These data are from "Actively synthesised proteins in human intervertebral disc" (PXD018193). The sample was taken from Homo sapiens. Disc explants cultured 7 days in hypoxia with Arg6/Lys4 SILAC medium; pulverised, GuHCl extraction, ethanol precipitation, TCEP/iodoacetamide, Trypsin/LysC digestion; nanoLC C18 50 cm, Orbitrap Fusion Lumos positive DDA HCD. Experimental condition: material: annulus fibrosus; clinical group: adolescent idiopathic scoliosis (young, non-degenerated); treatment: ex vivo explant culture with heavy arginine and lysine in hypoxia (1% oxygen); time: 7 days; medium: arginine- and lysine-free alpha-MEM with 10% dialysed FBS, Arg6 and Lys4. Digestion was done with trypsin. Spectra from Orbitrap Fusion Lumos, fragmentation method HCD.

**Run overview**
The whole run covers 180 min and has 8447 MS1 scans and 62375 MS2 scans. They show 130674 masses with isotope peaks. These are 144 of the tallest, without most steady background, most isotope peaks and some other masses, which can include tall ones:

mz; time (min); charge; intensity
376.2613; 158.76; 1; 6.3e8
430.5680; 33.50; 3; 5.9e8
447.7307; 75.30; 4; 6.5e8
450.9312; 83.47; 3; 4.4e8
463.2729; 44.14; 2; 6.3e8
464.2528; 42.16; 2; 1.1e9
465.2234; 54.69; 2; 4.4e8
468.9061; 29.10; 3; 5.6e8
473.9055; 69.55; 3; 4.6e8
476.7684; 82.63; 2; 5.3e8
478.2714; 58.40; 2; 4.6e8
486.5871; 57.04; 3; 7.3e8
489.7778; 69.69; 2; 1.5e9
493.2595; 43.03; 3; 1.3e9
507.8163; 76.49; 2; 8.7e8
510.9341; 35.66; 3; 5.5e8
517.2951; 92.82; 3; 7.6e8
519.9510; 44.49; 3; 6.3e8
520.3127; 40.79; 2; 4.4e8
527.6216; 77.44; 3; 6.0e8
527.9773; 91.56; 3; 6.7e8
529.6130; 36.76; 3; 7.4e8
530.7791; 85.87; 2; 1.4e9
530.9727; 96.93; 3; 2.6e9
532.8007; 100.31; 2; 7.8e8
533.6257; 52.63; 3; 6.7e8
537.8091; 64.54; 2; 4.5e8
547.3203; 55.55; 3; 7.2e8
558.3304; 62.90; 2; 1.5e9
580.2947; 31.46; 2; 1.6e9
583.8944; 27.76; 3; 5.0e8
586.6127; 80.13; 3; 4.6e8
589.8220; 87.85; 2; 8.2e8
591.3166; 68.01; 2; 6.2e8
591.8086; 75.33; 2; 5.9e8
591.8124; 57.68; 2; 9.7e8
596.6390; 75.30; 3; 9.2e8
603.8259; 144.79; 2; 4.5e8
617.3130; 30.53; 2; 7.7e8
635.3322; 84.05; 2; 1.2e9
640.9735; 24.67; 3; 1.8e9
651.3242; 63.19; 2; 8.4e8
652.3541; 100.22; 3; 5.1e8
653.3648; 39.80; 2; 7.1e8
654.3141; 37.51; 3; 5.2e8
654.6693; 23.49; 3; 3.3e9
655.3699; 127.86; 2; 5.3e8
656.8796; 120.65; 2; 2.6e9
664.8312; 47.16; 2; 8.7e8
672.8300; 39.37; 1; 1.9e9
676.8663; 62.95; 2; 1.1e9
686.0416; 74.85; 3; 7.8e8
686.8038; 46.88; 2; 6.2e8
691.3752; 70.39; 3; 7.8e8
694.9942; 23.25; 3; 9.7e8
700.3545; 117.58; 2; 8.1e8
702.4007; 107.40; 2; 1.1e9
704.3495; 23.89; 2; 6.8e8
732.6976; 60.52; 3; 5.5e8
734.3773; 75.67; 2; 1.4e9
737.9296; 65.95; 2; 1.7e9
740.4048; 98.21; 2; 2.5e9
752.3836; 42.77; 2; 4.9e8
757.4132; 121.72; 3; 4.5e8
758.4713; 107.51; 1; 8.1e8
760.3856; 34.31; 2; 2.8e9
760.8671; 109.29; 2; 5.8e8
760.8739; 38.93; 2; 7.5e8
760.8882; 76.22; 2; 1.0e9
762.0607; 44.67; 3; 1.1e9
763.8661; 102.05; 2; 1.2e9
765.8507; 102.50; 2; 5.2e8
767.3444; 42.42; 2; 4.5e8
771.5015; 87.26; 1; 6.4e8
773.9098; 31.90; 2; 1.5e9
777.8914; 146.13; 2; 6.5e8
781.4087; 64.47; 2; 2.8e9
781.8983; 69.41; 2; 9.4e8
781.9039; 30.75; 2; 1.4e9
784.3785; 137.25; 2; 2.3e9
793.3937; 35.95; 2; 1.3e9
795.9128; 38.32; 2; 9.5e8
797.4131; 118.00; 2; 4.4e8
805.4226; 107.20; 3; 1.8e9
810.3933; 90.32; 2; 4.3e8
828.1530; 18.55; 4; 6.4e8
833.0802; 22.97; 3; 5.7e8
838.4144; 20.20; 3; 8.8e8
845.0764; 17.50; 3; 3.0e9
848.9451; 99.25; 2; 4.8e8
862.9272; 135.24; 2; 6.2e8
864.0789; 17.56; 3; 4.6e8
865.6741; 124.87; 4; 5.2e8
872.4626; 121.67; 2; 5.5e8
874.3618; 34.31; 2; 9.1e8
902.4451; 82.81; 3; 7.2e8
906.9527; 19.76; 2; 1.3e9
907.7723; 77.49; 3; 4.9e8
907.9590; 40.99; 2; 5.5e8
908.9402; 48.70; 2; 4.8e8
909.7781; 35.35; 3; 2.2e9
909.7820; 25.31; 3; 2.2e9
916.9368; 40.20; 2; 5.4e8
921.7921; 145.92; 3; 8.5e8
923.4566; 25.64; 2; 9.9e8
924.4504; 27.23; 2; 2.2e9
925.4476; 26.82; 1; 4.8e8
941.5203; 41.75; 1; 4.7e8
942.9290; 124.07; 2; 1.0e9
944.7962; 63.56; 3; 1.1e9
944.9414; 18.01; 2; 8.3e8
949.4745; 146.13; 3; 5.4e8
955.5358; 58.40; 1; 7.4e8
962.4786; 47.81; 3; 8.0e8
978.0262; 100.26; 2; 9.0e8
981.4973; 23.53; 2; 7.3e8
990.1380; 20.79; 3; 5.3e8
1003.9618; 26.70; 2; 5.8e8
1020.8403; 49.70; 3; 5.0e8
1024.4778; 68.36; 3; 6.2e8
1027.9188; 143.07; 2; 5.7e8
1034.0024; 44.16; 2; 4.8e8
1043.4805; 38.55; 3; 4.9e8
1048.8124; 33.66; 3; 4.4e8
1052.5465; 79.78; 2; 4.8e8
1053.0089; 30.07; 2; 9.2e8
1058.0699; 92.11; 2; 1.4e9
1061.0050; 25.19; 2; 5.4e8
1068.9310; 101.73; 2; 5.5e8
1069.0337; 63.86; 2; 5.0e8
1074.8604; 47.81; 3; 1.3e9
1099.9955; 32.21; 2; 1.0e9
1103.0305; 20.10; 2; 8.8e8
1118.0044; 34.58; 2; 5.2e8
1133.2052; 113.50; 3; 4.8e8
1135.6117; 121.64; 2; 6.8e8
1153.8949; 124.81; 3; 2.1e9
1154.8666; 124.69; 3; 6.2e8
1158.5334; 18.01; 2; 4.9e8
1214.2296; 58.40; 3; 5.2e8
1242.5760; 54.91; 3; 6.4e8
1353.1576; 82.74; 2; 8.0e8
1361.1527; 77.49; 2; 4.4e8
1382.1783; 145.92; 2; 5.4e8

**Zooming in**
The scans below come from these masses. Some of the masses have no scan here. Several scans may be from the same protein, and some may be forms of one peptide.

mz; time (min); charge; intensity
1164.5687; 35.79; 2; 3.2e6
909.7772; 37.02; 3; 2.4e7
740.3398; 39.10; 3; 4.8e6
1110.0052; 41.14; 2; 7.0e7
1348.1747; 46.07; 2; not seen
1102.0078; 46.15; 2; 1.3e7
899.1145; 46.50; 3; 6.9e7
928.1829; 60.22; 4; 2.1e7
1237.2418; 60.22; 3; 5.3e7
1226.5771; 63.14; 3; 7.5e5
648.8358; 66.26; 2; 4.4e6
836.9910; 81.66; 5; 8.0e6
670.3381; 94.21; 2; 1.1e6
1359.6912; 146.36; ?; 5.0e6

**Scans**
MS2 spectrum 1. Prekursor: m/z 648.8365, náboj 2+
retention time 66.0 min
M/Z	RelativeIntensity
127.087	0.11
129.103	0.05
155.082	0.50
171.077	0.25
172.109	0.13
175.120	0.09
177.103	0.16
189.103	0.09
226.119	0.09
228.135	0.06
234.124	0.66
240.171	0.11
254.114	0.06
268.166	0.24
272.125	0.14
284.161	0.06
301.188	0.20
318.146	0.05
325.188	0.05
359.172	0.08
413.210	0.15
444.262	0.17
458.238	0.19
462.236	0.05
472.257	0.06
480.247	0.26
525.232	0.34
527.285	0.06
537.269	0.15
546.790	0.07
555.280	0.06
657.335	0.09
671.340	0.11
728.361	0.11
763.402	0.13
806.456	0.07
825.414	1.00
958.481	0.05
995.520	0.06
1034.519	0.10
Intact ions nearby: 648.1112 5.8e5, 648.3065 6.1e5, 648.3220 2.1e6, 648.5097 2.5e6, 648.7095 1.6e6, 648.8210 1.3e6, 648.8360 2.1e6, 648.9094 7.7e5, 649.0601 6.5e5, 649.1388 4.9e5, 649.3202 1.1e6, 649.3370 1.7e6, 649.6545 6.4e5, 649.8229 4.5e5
Matched peaks: {"y3": 301.188, "y7": 671.340, "y8": 728.361, "y9": 825.414, "y9++": 413.210, "y11": 995.520, "y12++": 546.790, "b4": 359.172, "b5": 472.257, "y1-H2O": 129.103, "y3-NH3": 284.161, "a2": 177.103, "a5": 444.262, "internal PGL": 268.166, "internal GLPG": 325.188, "internal PGPSGE": 525.232}
Top hit: GFPGLPGPSGEPGK
Reliability: very strong

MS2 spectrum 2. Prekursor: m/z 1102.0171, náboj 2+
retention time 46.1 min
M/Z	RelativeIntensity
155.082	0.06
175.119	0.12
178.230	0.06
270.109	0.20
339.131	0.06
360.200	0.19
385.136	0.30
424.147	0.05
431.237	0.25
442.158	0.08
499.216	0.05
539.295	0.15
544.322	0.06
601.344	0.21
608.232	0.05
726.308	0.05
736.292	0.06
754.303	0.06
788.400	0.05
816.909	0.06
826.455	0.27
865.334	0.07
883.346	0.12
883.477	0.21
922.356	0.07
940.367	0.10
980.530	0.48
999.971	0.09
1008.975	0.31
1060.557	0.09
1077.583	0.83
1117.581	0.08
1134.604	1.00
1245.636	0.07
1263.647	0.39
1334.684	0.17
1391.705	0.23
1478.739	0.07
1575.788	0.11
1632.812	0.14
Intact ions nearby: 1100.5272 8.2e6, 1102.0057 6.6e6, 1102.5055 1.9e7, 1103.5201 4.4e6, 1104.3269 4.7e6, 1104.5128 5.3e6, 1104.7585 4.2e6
Matched peaks: {"y1": 175.119, "y3": 360.200, "y4": 431.237, "y5": 544.322, "y6": 601.344, "y8": 826.455, "y9": 883.477, "y10": 980.530, "y11": 1077.583, "y12": 1134.604, "y13": 1263.647, "y14": 1334.684, "y15": 1391.705, "y16": 1478.739, "y17": 1575.788, "y17++": 788.400, "y18": 1632.812, "y18++": 816.909, "y22++": 1008.975, "b11": 940.367, "y11-NH3": 1060.557, "y12-NH3": 1117.581, "y13-H2O": 1245.636, "y22-H2O++": 999.971, "b11-H2O": 922.356, "internal PG": 155.082, "internal PGD": 270.109, "internal PGDD": 385.136, "internal PGDDG": 442.158, "internal PSGAEG": 499.216}
Top hit: GEPGDDGPSGAEGPPGPQGLAGQR
Reliability: strong

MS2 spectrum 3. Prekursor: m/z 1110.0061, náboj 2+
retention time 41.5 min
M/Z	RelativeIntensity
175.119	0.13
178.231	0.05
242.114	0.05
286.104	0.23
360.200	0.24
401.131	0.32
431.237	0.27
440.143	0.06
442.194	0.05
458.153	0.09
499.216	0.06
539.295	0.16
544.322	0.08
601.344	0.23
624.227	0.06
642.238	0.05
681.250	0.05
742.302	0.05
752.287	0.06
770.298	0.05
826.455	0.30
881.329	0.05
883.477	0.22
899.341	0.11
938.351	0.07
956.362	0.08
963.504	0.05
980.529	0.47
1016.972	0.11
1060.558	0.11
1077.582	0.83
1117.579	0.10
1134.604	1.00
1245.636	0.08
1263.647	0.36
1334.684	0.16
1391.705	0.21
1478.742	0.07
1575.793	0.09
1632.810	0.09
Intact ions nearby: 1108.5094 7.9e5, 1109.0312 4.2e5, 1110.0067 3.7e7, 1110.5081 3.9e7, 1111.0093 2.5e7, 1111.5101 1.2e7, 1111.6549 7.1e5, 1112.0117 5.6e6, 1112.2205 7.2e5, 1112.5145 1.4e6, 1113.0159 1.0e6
Against scan 2, this peptide measures about 15.98 Da heavier. The peaks in common include scan 2's y11, y12, y13, y14, y15, y16, y17 and y18. Shifted by that mass, divided by the ion's charge: that scan's b11 to 956.362, y22++ to 1016.972.
Matched peaks: {"y1": 175.119, "y3": 360.200, "y4": 431.237, "y5": 544.322, "y6": 601.344, "y8": 826.455, "y9": 883.477, "y10": 980.529, "y11": 1077.582, "y12": 1134.604, "y13": 1263.647, "y14": 1334.684, "y15": 1391.705, "y16": 1478.742, "y17": 1575.793, "y18": 1632.810, "y22++": 1016.972, "b11": 956.362, "y10-NH3": 963.504, "y11-NH3": 1060.558, "y12-NH3": 1117.579, "y13-H2O": 1245.636, "b11-H2O": 938.351, "internal GPS": 242.114, "internal P(ox)GD": 286.104, "internal P(ox)GDD": 401.131, "internal PSGAE": 442.194, "internal P(ox)GDDG": 458.153, "internal PSGAEG": 499.216}
Top hit: GEP(ox)GDDGPSGAEGPPGPQGLAGQR
Reliability: moderate

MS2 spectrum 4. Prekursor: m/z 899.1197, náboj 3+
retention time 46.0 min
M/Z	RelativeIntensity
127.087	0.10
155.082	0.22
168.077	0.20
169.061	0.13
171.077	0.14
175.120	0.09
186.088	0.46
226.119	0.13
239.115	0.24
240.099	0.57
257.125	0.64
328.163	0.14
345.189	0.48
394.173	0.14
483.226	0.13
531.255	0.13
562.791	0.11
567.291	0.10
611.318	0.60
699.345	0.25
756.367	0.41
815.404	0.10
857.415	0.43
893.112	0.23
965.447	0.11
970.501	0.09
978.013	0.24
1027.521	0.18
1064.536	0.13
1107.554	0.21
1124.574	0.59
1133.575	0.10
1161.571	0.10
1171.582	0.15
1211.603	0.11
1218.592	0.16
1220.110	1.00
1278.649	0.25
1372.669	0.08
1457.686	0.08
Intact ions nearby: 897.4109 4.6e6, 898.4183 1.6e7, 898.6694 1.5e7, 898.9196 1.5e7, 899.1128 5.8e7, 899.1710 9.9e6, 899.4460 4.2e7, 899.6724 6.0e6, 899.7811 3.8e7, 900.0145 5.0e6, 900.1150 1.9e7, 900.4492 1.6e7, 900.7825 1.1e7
Matched peaks: {"y1": 175.120, "y3": 345.189, "y5": 531.255, "y7": 699.345, "y8": 756.367, "y9": 857.415, "y10": 970.501, "y11": 1027.521, "y12": 1124.574, "y12++": 562.791, "y13++": 611.318, "y14": 1278.649, "y21++": 978.013, "y24++": 1107.554, "y26++": 1171.582, "y27++": 1220.110, "b2": 186.088, "b3": 257.125, "y3-NH3": 328.163, "y27-NH3++": 1211.603, "b2-H2O": 168.077, "b2-NH3": 169.061, "b3-H2O": 239.115, "b3-NH3": 240.099, "b5-NH3": 394.173, "b17-NH3": 1457.686, "precursor-H2O+++": 893.112, "internal PG-CO": 127.087, "internal PG": 155.082, "internal P(ox)G": 171.077, "internal GAP": 226.119}
Top hit: QGAPGASGDRGPP(ox)GPVGPPGLTGPAGEP(ox)GR
Reliability: very weak

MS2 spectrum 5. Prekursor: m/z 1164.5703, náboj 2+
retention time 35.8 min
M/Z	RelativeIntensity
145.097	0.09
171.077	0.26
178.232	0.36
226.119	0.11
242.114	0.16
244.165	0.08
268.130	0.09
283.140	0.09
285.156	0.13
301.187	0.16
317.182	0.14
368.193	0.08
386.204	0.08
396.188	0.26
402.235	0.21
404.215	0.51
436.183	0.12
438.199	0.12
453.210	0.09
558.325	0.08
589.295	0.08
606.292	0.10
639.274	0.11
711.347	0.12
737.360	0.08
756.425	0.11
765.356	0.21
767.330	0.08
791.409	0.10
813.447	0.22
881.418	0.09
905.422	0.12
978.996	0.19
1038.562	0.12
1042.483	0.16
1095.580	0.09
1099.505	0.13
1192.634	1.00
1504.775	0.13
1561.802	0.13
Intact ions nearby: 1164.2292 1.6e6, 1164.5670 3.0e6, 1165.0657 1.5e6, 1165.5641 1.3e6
Matched peaks: {"y2": 244.165, "y3": 301.187, "y4": 402.235, "y6": 558.325, "y8": 756.425, "y9": 813.447, "y11": 1038.562, "y12": 1095.580, "y13": 1192.634, "y17": 1504.775, "y18": 1561.802, "y22++": 978.996, "b8": 639.274, "b9": 767.330, "internal P(ox)G": 171.077, "internal PQ": 226.119, "internal GAP(ox)": 242.114, "internal P(ox)GP": 268.130, "internal GPQ": 283.140, "internal P(ox)GPQ": 396.188, "internal P(ox)GPQG": 453.210}
Top hit: GDAGAP(ox)GPQGPSGAPGPQGPTGVTGPK
Reliability: moderate

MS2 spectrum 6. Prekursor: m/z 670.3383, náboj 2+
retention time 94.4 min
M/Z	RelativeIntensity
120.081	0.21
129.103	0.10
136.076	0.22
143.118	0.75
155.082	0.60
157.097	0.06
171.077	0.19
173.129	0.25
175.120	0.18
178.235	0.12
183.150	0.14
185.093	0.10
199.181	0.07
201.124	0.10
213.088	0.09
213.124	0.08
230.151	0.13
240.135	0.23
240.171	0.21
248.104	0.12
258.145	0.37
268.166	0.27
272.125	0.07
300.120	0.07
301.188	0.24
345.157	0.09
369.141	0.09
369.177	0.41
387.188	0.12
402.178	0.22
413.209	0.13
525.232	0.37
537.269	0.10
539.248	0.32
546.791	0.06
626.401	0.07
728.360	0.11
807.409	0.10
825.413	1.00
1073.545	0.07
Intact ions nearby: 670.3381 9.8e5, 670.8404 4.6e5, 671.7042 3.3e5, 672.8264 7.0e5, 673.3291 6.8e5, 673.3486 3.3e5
Matched peaks: {"y3": 301.188, "y8": 728.360, "y9": 825.413, "y9++": 413.209, "y12++": 546.791, "b2": 248.104, "b3": 345.157, "b4": 402.178, "y1-H2O": 129.103, "y9-H2O": 807.409, "internal PGL": 268.166, "internal PGPSGE": 525.232, "imm. F": 120.081}
Top hit: (carb)-GFPGLPGPSGEPGK
Reliability: weak

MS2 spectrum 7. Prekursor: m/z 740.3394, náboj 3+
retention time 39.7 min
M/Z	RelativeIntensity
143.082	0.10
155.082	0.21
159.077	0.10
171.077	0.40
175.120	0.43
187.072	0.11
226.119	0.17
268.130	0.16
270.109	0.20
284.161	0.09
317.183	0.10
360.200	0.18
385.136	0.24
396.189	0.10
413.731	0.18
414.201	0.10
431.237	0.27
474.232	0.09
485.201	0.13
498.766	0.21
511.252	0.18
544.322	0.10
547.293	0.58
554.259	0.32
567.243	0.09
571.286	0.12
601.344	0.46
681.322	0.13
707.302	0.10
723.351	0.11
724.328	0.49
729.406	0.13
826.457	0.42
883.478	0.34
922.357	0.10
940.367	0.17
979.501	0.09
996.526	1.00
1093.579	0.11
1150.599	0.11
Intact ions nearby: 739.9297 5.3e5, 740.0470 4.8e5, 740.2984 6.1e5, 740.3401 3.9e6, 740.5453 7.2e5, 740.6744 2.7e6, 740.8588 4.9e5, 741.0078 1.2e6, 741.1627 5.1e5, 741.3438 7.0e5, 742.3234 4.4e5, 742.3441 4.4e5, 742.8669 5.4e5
Against scan 2, the neutral mass is about 15.98 Da heavier. Shared peaks include scan 2's b11, y1, y3, y4, y5, y6, y8 and y9. Moved by the same mass: that scan's y10 to 996.526, y11 to 1093.579, y12 to 1150.599.
Matched peaks: {"y1": 175.120, "y3": 360.200, "y4": 431.237, "y5": 544.322, "y6": 601.344, "y7": 729.406, "y8": 826.457, "y8++": 413.731, "y9": 883.478, "y10": 996.526, "y10++": 498.766, "y11": 1093.579, "y11++": 547.293, "y12": 1150.599, "b2": 187.072, "b11": 940.367, "y10-NH3": 979.501, "b11-H2O": 922.357, "a2": 159.077, "internal P(ox)G-CO": 143.082, "internal PG": 155.082, "internal P(ox)G": 171.077, "internal PQ": 226.119, "internal GPP(ox)": 268.130, "internal PGD": 270.109, "internal PGDD": 385.136, "internal P(ox)GPQ": 396.189}
Top hit: GEPGDDGPSGAEGPP(ox)GPQGLAGQR
Reliability: strong

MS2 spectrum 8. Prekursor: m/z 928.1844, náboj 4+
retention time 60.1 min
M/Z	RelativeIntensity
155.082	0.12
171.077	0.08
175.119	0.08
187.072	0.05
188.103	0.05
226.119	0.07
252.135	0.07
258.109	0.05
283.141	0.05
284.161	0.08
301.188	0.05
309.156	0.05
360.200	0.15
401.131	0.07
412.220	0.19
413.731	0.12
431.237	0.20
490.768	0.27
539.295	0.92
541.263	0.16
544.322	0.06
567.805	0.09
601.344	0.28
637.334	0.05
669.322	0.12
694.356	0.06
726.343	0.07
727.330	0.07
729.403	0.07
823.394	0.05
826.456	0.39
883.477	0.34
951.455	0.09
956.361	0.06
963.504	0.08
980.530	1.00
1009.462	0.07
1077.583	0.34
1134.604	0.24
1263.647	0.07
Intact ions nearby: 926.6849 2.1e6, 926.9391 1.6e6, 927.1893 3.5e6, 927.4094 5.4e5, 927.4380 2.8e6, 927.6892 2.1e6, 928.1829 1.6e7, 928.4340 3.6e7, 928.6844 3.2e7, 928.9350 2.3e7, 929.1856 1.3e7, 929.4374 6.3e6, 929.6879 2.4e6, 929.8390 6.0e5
Matched peaks: {"y1": 175.119, "y3": 360.200, "y4": 431.237, "y5": 544.322, "y6": 601.344, "y7": 729.403, "y8": 826.456, "y8++": 413.731, "y9": 883.477, "y10": 980.530, "y10++": 490.768, "y11": 1077.583, "y11++": 539.295, "y12": 1134.604, "y12++": 567.805, "y13": 1263.647, "b3": 258.109, "b6": 541.263, "b7": 669.322, "b8": 726.343, "b9": 823.394, "b11": 951.455, "y10-NH3": 963.504, "internal GP": 155.082, "internal P(ox)G": 171.077, "internal GE": 187.072, "internal PQ": 226.119, "internal GPP": 252.135, "internal QGP": 283.141, "internal P(ox)GL": 284.161, "internal GPPG": 309.156, "internal P(ox)GDD": 401.131, "internal P(ox)GLQ": 412.220}
Top hit: AGEP(ox)GLQGPAGP(ox)P(ox)GEKGEP(ox)GDDGPSGAEGPPGPQGLAGQR
Reliability: very weak
Alternative assignments: AGEP(ox)GLQGPAGPP(ox)GEKGEP(ox)GDDGP(ox)SGAEGPPGPQGLAGQR [very weak]

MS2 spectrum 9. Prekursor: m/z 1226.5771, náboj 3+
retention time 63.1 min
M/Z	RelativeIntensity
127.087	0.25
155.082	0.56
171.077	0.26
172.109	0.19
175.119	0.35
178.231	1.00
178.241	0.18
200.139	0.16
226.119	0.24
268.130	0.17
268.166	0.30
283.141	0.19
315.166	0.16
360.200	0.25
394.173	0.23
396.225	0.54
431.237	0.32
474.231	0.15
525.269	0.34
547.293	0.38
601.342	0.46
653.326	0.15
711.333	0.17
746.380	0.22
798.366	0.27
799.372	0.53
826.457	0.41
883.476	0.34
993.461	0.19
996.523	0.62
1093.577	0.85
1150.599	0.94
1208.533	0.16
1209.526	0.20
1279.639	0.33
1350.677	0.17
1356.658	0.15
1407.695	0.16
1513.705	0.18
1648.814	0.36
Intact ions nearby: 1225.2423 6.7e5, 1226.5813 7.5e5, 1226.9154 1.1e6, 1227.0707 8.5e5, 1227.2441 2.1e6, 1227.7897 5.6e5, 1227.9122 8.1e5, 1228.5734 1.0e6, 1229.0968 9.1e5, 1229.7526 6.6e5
Matched peaks: {"y1": 175.119, "y3": 360.200, "y4": 431.237, "y6": 601.342, "y8": 826.457, "y9": 883.476, "y10": 996.523, "y11": 1093.577, "y11++": 547.293, "y12": 1150.599, "y13": 1279.639, "y14": 1350.677, "y15": 1407.695, "y18": 1648.814, "b6": 525.269, "b7": 653.326, "b5-H2O": 394.173, "internal PG-CO": 127.087, "internal PG": 155.082, "internal P(ox)G": 171.077, "internal PQ": 226.119, "internal GPP(ox)": 268.130, "internal PGL": 268.166, "internal QGP": 283.141, "internal GEK": 315.166, "internal PGLQ": 396.225}
Top hit: AGEPGLQGPAGPP(ox)GEKGEPGDDGPSGAEGPP(ox)GPQGLAGQR
Reliability: very weak
Alternative assignments: AGEPGLQGPAGPPGEKGEP(ox)GDDGPSGAEGPP(ox)GPQGLAGQR [very weak]

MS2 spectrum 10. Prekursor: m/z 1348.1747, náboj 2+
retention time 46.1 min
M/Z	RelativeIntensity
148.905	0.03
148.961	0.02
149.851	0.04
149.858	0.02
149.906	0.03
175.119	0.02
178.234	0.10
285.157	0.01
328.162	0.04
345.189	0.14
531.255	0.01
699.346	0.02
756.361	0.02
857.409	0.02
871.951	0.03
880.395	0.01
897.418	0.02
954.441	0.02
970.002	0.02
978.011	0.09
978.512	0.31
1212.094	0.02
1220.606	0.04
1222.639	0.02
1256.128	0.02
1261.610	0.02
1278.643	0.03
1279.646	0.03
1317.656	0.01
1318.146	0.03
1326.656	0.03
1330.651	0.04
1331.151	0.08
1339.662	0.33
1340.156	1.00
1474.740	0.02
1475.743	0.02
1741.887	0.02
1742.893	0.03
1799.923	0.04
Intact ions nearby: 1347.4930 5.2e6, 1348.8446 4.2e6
Matched peaks: {"y1": 175.119, "y3": 345.189, "y5": 531.255, "y7": 699.346, "y8": 756.361, "y9": 857.409, "y14": 1278.643, "y19": 1741.887, "y21++": 978.011, "b10": 897.418, "b11": 954.441, "y3-NH3": 328.162, "y14-NH3": 1261.610, "b10-NH3": 880.395, "precursor-NH3++": 1339.662, "y14 iso1": 1279.646, "precursor-NH3++ iso1": 1340.156, "y19 iso1": 1742.893}
Top hit: QGAPGASGDRGPP(ox)GPVGPPGLTGPAGEP(ox)GR
Reliability: very weak

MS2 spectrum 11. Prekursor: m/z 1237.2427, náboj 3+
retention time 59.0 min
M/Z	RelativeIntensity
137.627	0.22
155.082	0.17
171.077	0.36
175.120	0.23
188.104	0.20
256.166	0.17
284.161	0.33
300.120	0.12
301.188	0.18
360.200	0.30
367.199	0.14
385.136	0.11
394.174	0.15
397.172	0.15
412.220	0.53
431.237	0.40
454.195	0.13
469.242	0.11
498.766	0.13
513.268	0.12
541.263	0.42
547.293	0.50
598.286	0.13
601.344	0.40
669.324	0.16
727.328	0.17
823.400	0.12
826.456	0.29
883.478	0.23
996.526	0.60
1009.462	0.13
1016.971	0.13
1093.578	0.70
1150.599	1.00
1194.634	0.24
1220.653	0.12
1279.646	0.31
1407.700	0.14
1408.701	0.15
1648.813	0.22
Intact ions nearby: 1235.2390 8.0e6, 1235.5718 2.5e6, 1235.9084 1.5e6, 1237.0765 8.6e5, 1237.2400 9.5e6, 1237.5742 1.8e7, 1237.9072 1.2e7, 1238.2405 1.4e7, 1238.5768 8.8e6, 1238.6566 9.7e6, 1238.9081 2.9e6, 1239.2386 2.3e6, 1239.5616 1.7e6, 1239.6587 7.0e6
Matched peaks: {"y1": 175.120, "y3": 360.200, "y4": 431.237, "y6": 601.344, "y8": 826.456, "y9": 883.478, "y10": 996.526, "y10++": 498.766, "y11": 1093.578, "y11++": 547.293, "y12": 1150.599, "y13": 1279.646, "y15": 1407.700, "y18": 1648.813, "y22++": 1016.971, "b6": 541.263, "b7": 669.324, "b9": 823.400, "a6": 513.268, "internal GP": 155.082, "internal P(ox)G": 171.077, "internal P(ox)GL": 284.161, "internal GEP(ox)": 300.120, "internal PGDD": 385.136, "internal EGPP(ox)": 397.172, "internal P(ox)GLQ": 412.220, "internal P(ox)GLQG": 469.242, "internal P(ox)P(ox)GEKG": 598.286, "y15 iso1": 1408.701}
Top hit: AGEP(ox)GLQGPAGP(ox)P(ox)GEKGEPGDDGPSGAEGPP(ox)GPQGLAGQR
Reliability: very weak
Alternative assignments: AGEP(ox)GLQGPAGPP(ox)GEKGEP(ox)GDDGPSGAEGPP(ox)GPQGLAGQR [very weak]

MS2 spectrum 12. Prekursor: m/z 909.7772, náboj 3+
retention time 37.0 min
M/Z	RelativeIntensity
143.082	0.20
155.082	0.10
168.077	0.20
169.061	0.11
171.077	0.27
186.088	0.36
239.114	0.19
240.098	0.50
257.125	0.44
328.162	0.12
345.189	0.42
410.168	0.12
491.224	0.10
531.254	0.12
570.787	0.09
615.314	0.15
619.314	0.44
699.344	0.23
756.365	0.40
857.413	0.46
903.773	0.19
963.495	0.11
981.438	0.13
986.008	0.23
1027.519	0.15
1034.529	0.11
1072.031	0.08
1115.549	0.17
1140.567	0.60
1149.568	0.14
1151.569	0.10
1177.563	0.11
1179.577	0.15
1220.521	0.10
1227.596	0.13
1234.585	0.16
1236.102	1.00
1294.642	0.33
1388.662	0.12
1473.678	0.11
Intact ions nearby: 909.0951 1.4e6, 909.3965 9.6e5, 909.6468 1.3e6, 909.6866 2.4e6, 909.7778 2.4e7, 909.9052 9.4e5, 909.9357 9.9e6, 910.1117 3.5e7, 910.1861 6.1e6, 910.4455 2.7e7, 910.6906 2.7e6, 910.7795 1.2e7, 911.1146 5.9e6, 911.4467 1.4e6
Matched peaks: {"y3": 345.189, "y5": 531.254, "y7": 699.344, "y8": 756.365, "y9": 857.413, "y11": 1027.519, "y12": 1140.567, "y12++": 570.787, "y13++": 619.314, "y14": 1294.642, "y21++": 986.008, "y23++": 1072.031, "y24++": 1115.549, "y26++": 1179.577, "y27++": 1236.102, "b2": 186.088, "b3": 257.125, "y3-NH3": 328.162, "y27-NH3++": 1227.596, "b2-H2O": 168.077, "b2-NH3": 169.061, "b3-H2O": 239.114, "b3-NH3": 240.098, "b5-NH3": 410.168, "b14-NH3": 1220.521, "b17-NH3": 1473.678, "precursor-H2O+++": 903.773, "internal P(ox)G-CO": 143.082, "internal GP": 155.082, "internal P(ox)G": 171.077}
Top hit: QGAP(ox)GASGDRGPP(ox)GPVGPP(ox)GLTGPAGEP(ox)GR
Reliability: moderate

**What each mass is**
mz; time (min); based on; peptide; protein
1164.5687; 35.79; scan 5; GDAGAP(ox)GPQGPSGAPGPQGPTGVTGPK (uncertain); COL2A1, if the peptide is right
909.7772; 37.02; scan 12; QGAP(ox)GASGDRGPP(ox)GPVGPP(ox)GLTGPAGEP(ox)GR (uncertain); COL2A1, if the peptide is right
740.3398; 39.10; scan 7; GEPGDDGPSGAEGPP(ox)GPQGLAGQR; COL2A1
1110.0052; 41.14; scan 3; GEP(ox)GDDGPSGAEGPPGPQGLAGQR (uncertain); COL2A1, if the peptide is right
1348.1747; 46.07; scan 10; QGAPGASGDRGPP(ox)GPVGPPGLTGPAGEP(ox)GR (only a guess); COL2A1, if the peptide is right
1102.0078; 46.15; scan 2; GEPGDDGPSGAEGPPGPQGLAGQR; COL2A1
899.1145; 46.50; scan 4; QGAPGASGDRGPP(ox)GPVGPPGLTGPAGEP(ox)GR (only a guess); COL2A1, if the peptide is right
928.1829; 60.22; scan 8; AGEP(ox)GLQGPAGP(ox)P(ox)GEKGEP(ox)GDDGPSGAEGPPGPQGLAGQR (only a guess); COL2A1, if the peptide is right
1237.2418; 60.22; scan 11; AGEP(ox)GLQGPAGP(ox)P(ox)GEKGEPGDDGPSGAEGPP(ox)GPQGLAGQR (only a guess); COL2A1, if the peptide is right
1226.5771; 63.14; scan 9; AGEPGLQGPAGPP(ox)GEKGEPGDDGPSGAEGPP(ox)GPQGLAGQR (only a guess); COL2A1, if the peptide is right
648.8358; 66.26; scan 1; GFPGLPGPSGEPGK; COL2A1 (or a close relative)
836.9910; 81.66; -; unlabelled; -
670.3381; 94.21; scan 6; (carb)-GFPGLPGPSGEPGK (only a guess); COL2A1 (or a close relative), if the peptide is right
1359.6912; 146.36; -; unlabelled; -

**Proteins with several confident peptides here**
- Scans 1, 2 and 7: 2 peptides of Collagen alpha-1(II) chain (COL2A1, P02458). These scans cover residues 957-980 and 993-1006 of its 1487 residues. 1 of the peptides could also come from a close relative. Scans 3, 4, 5, 6, 8, 9, 10, 11 and 12 may belong here too.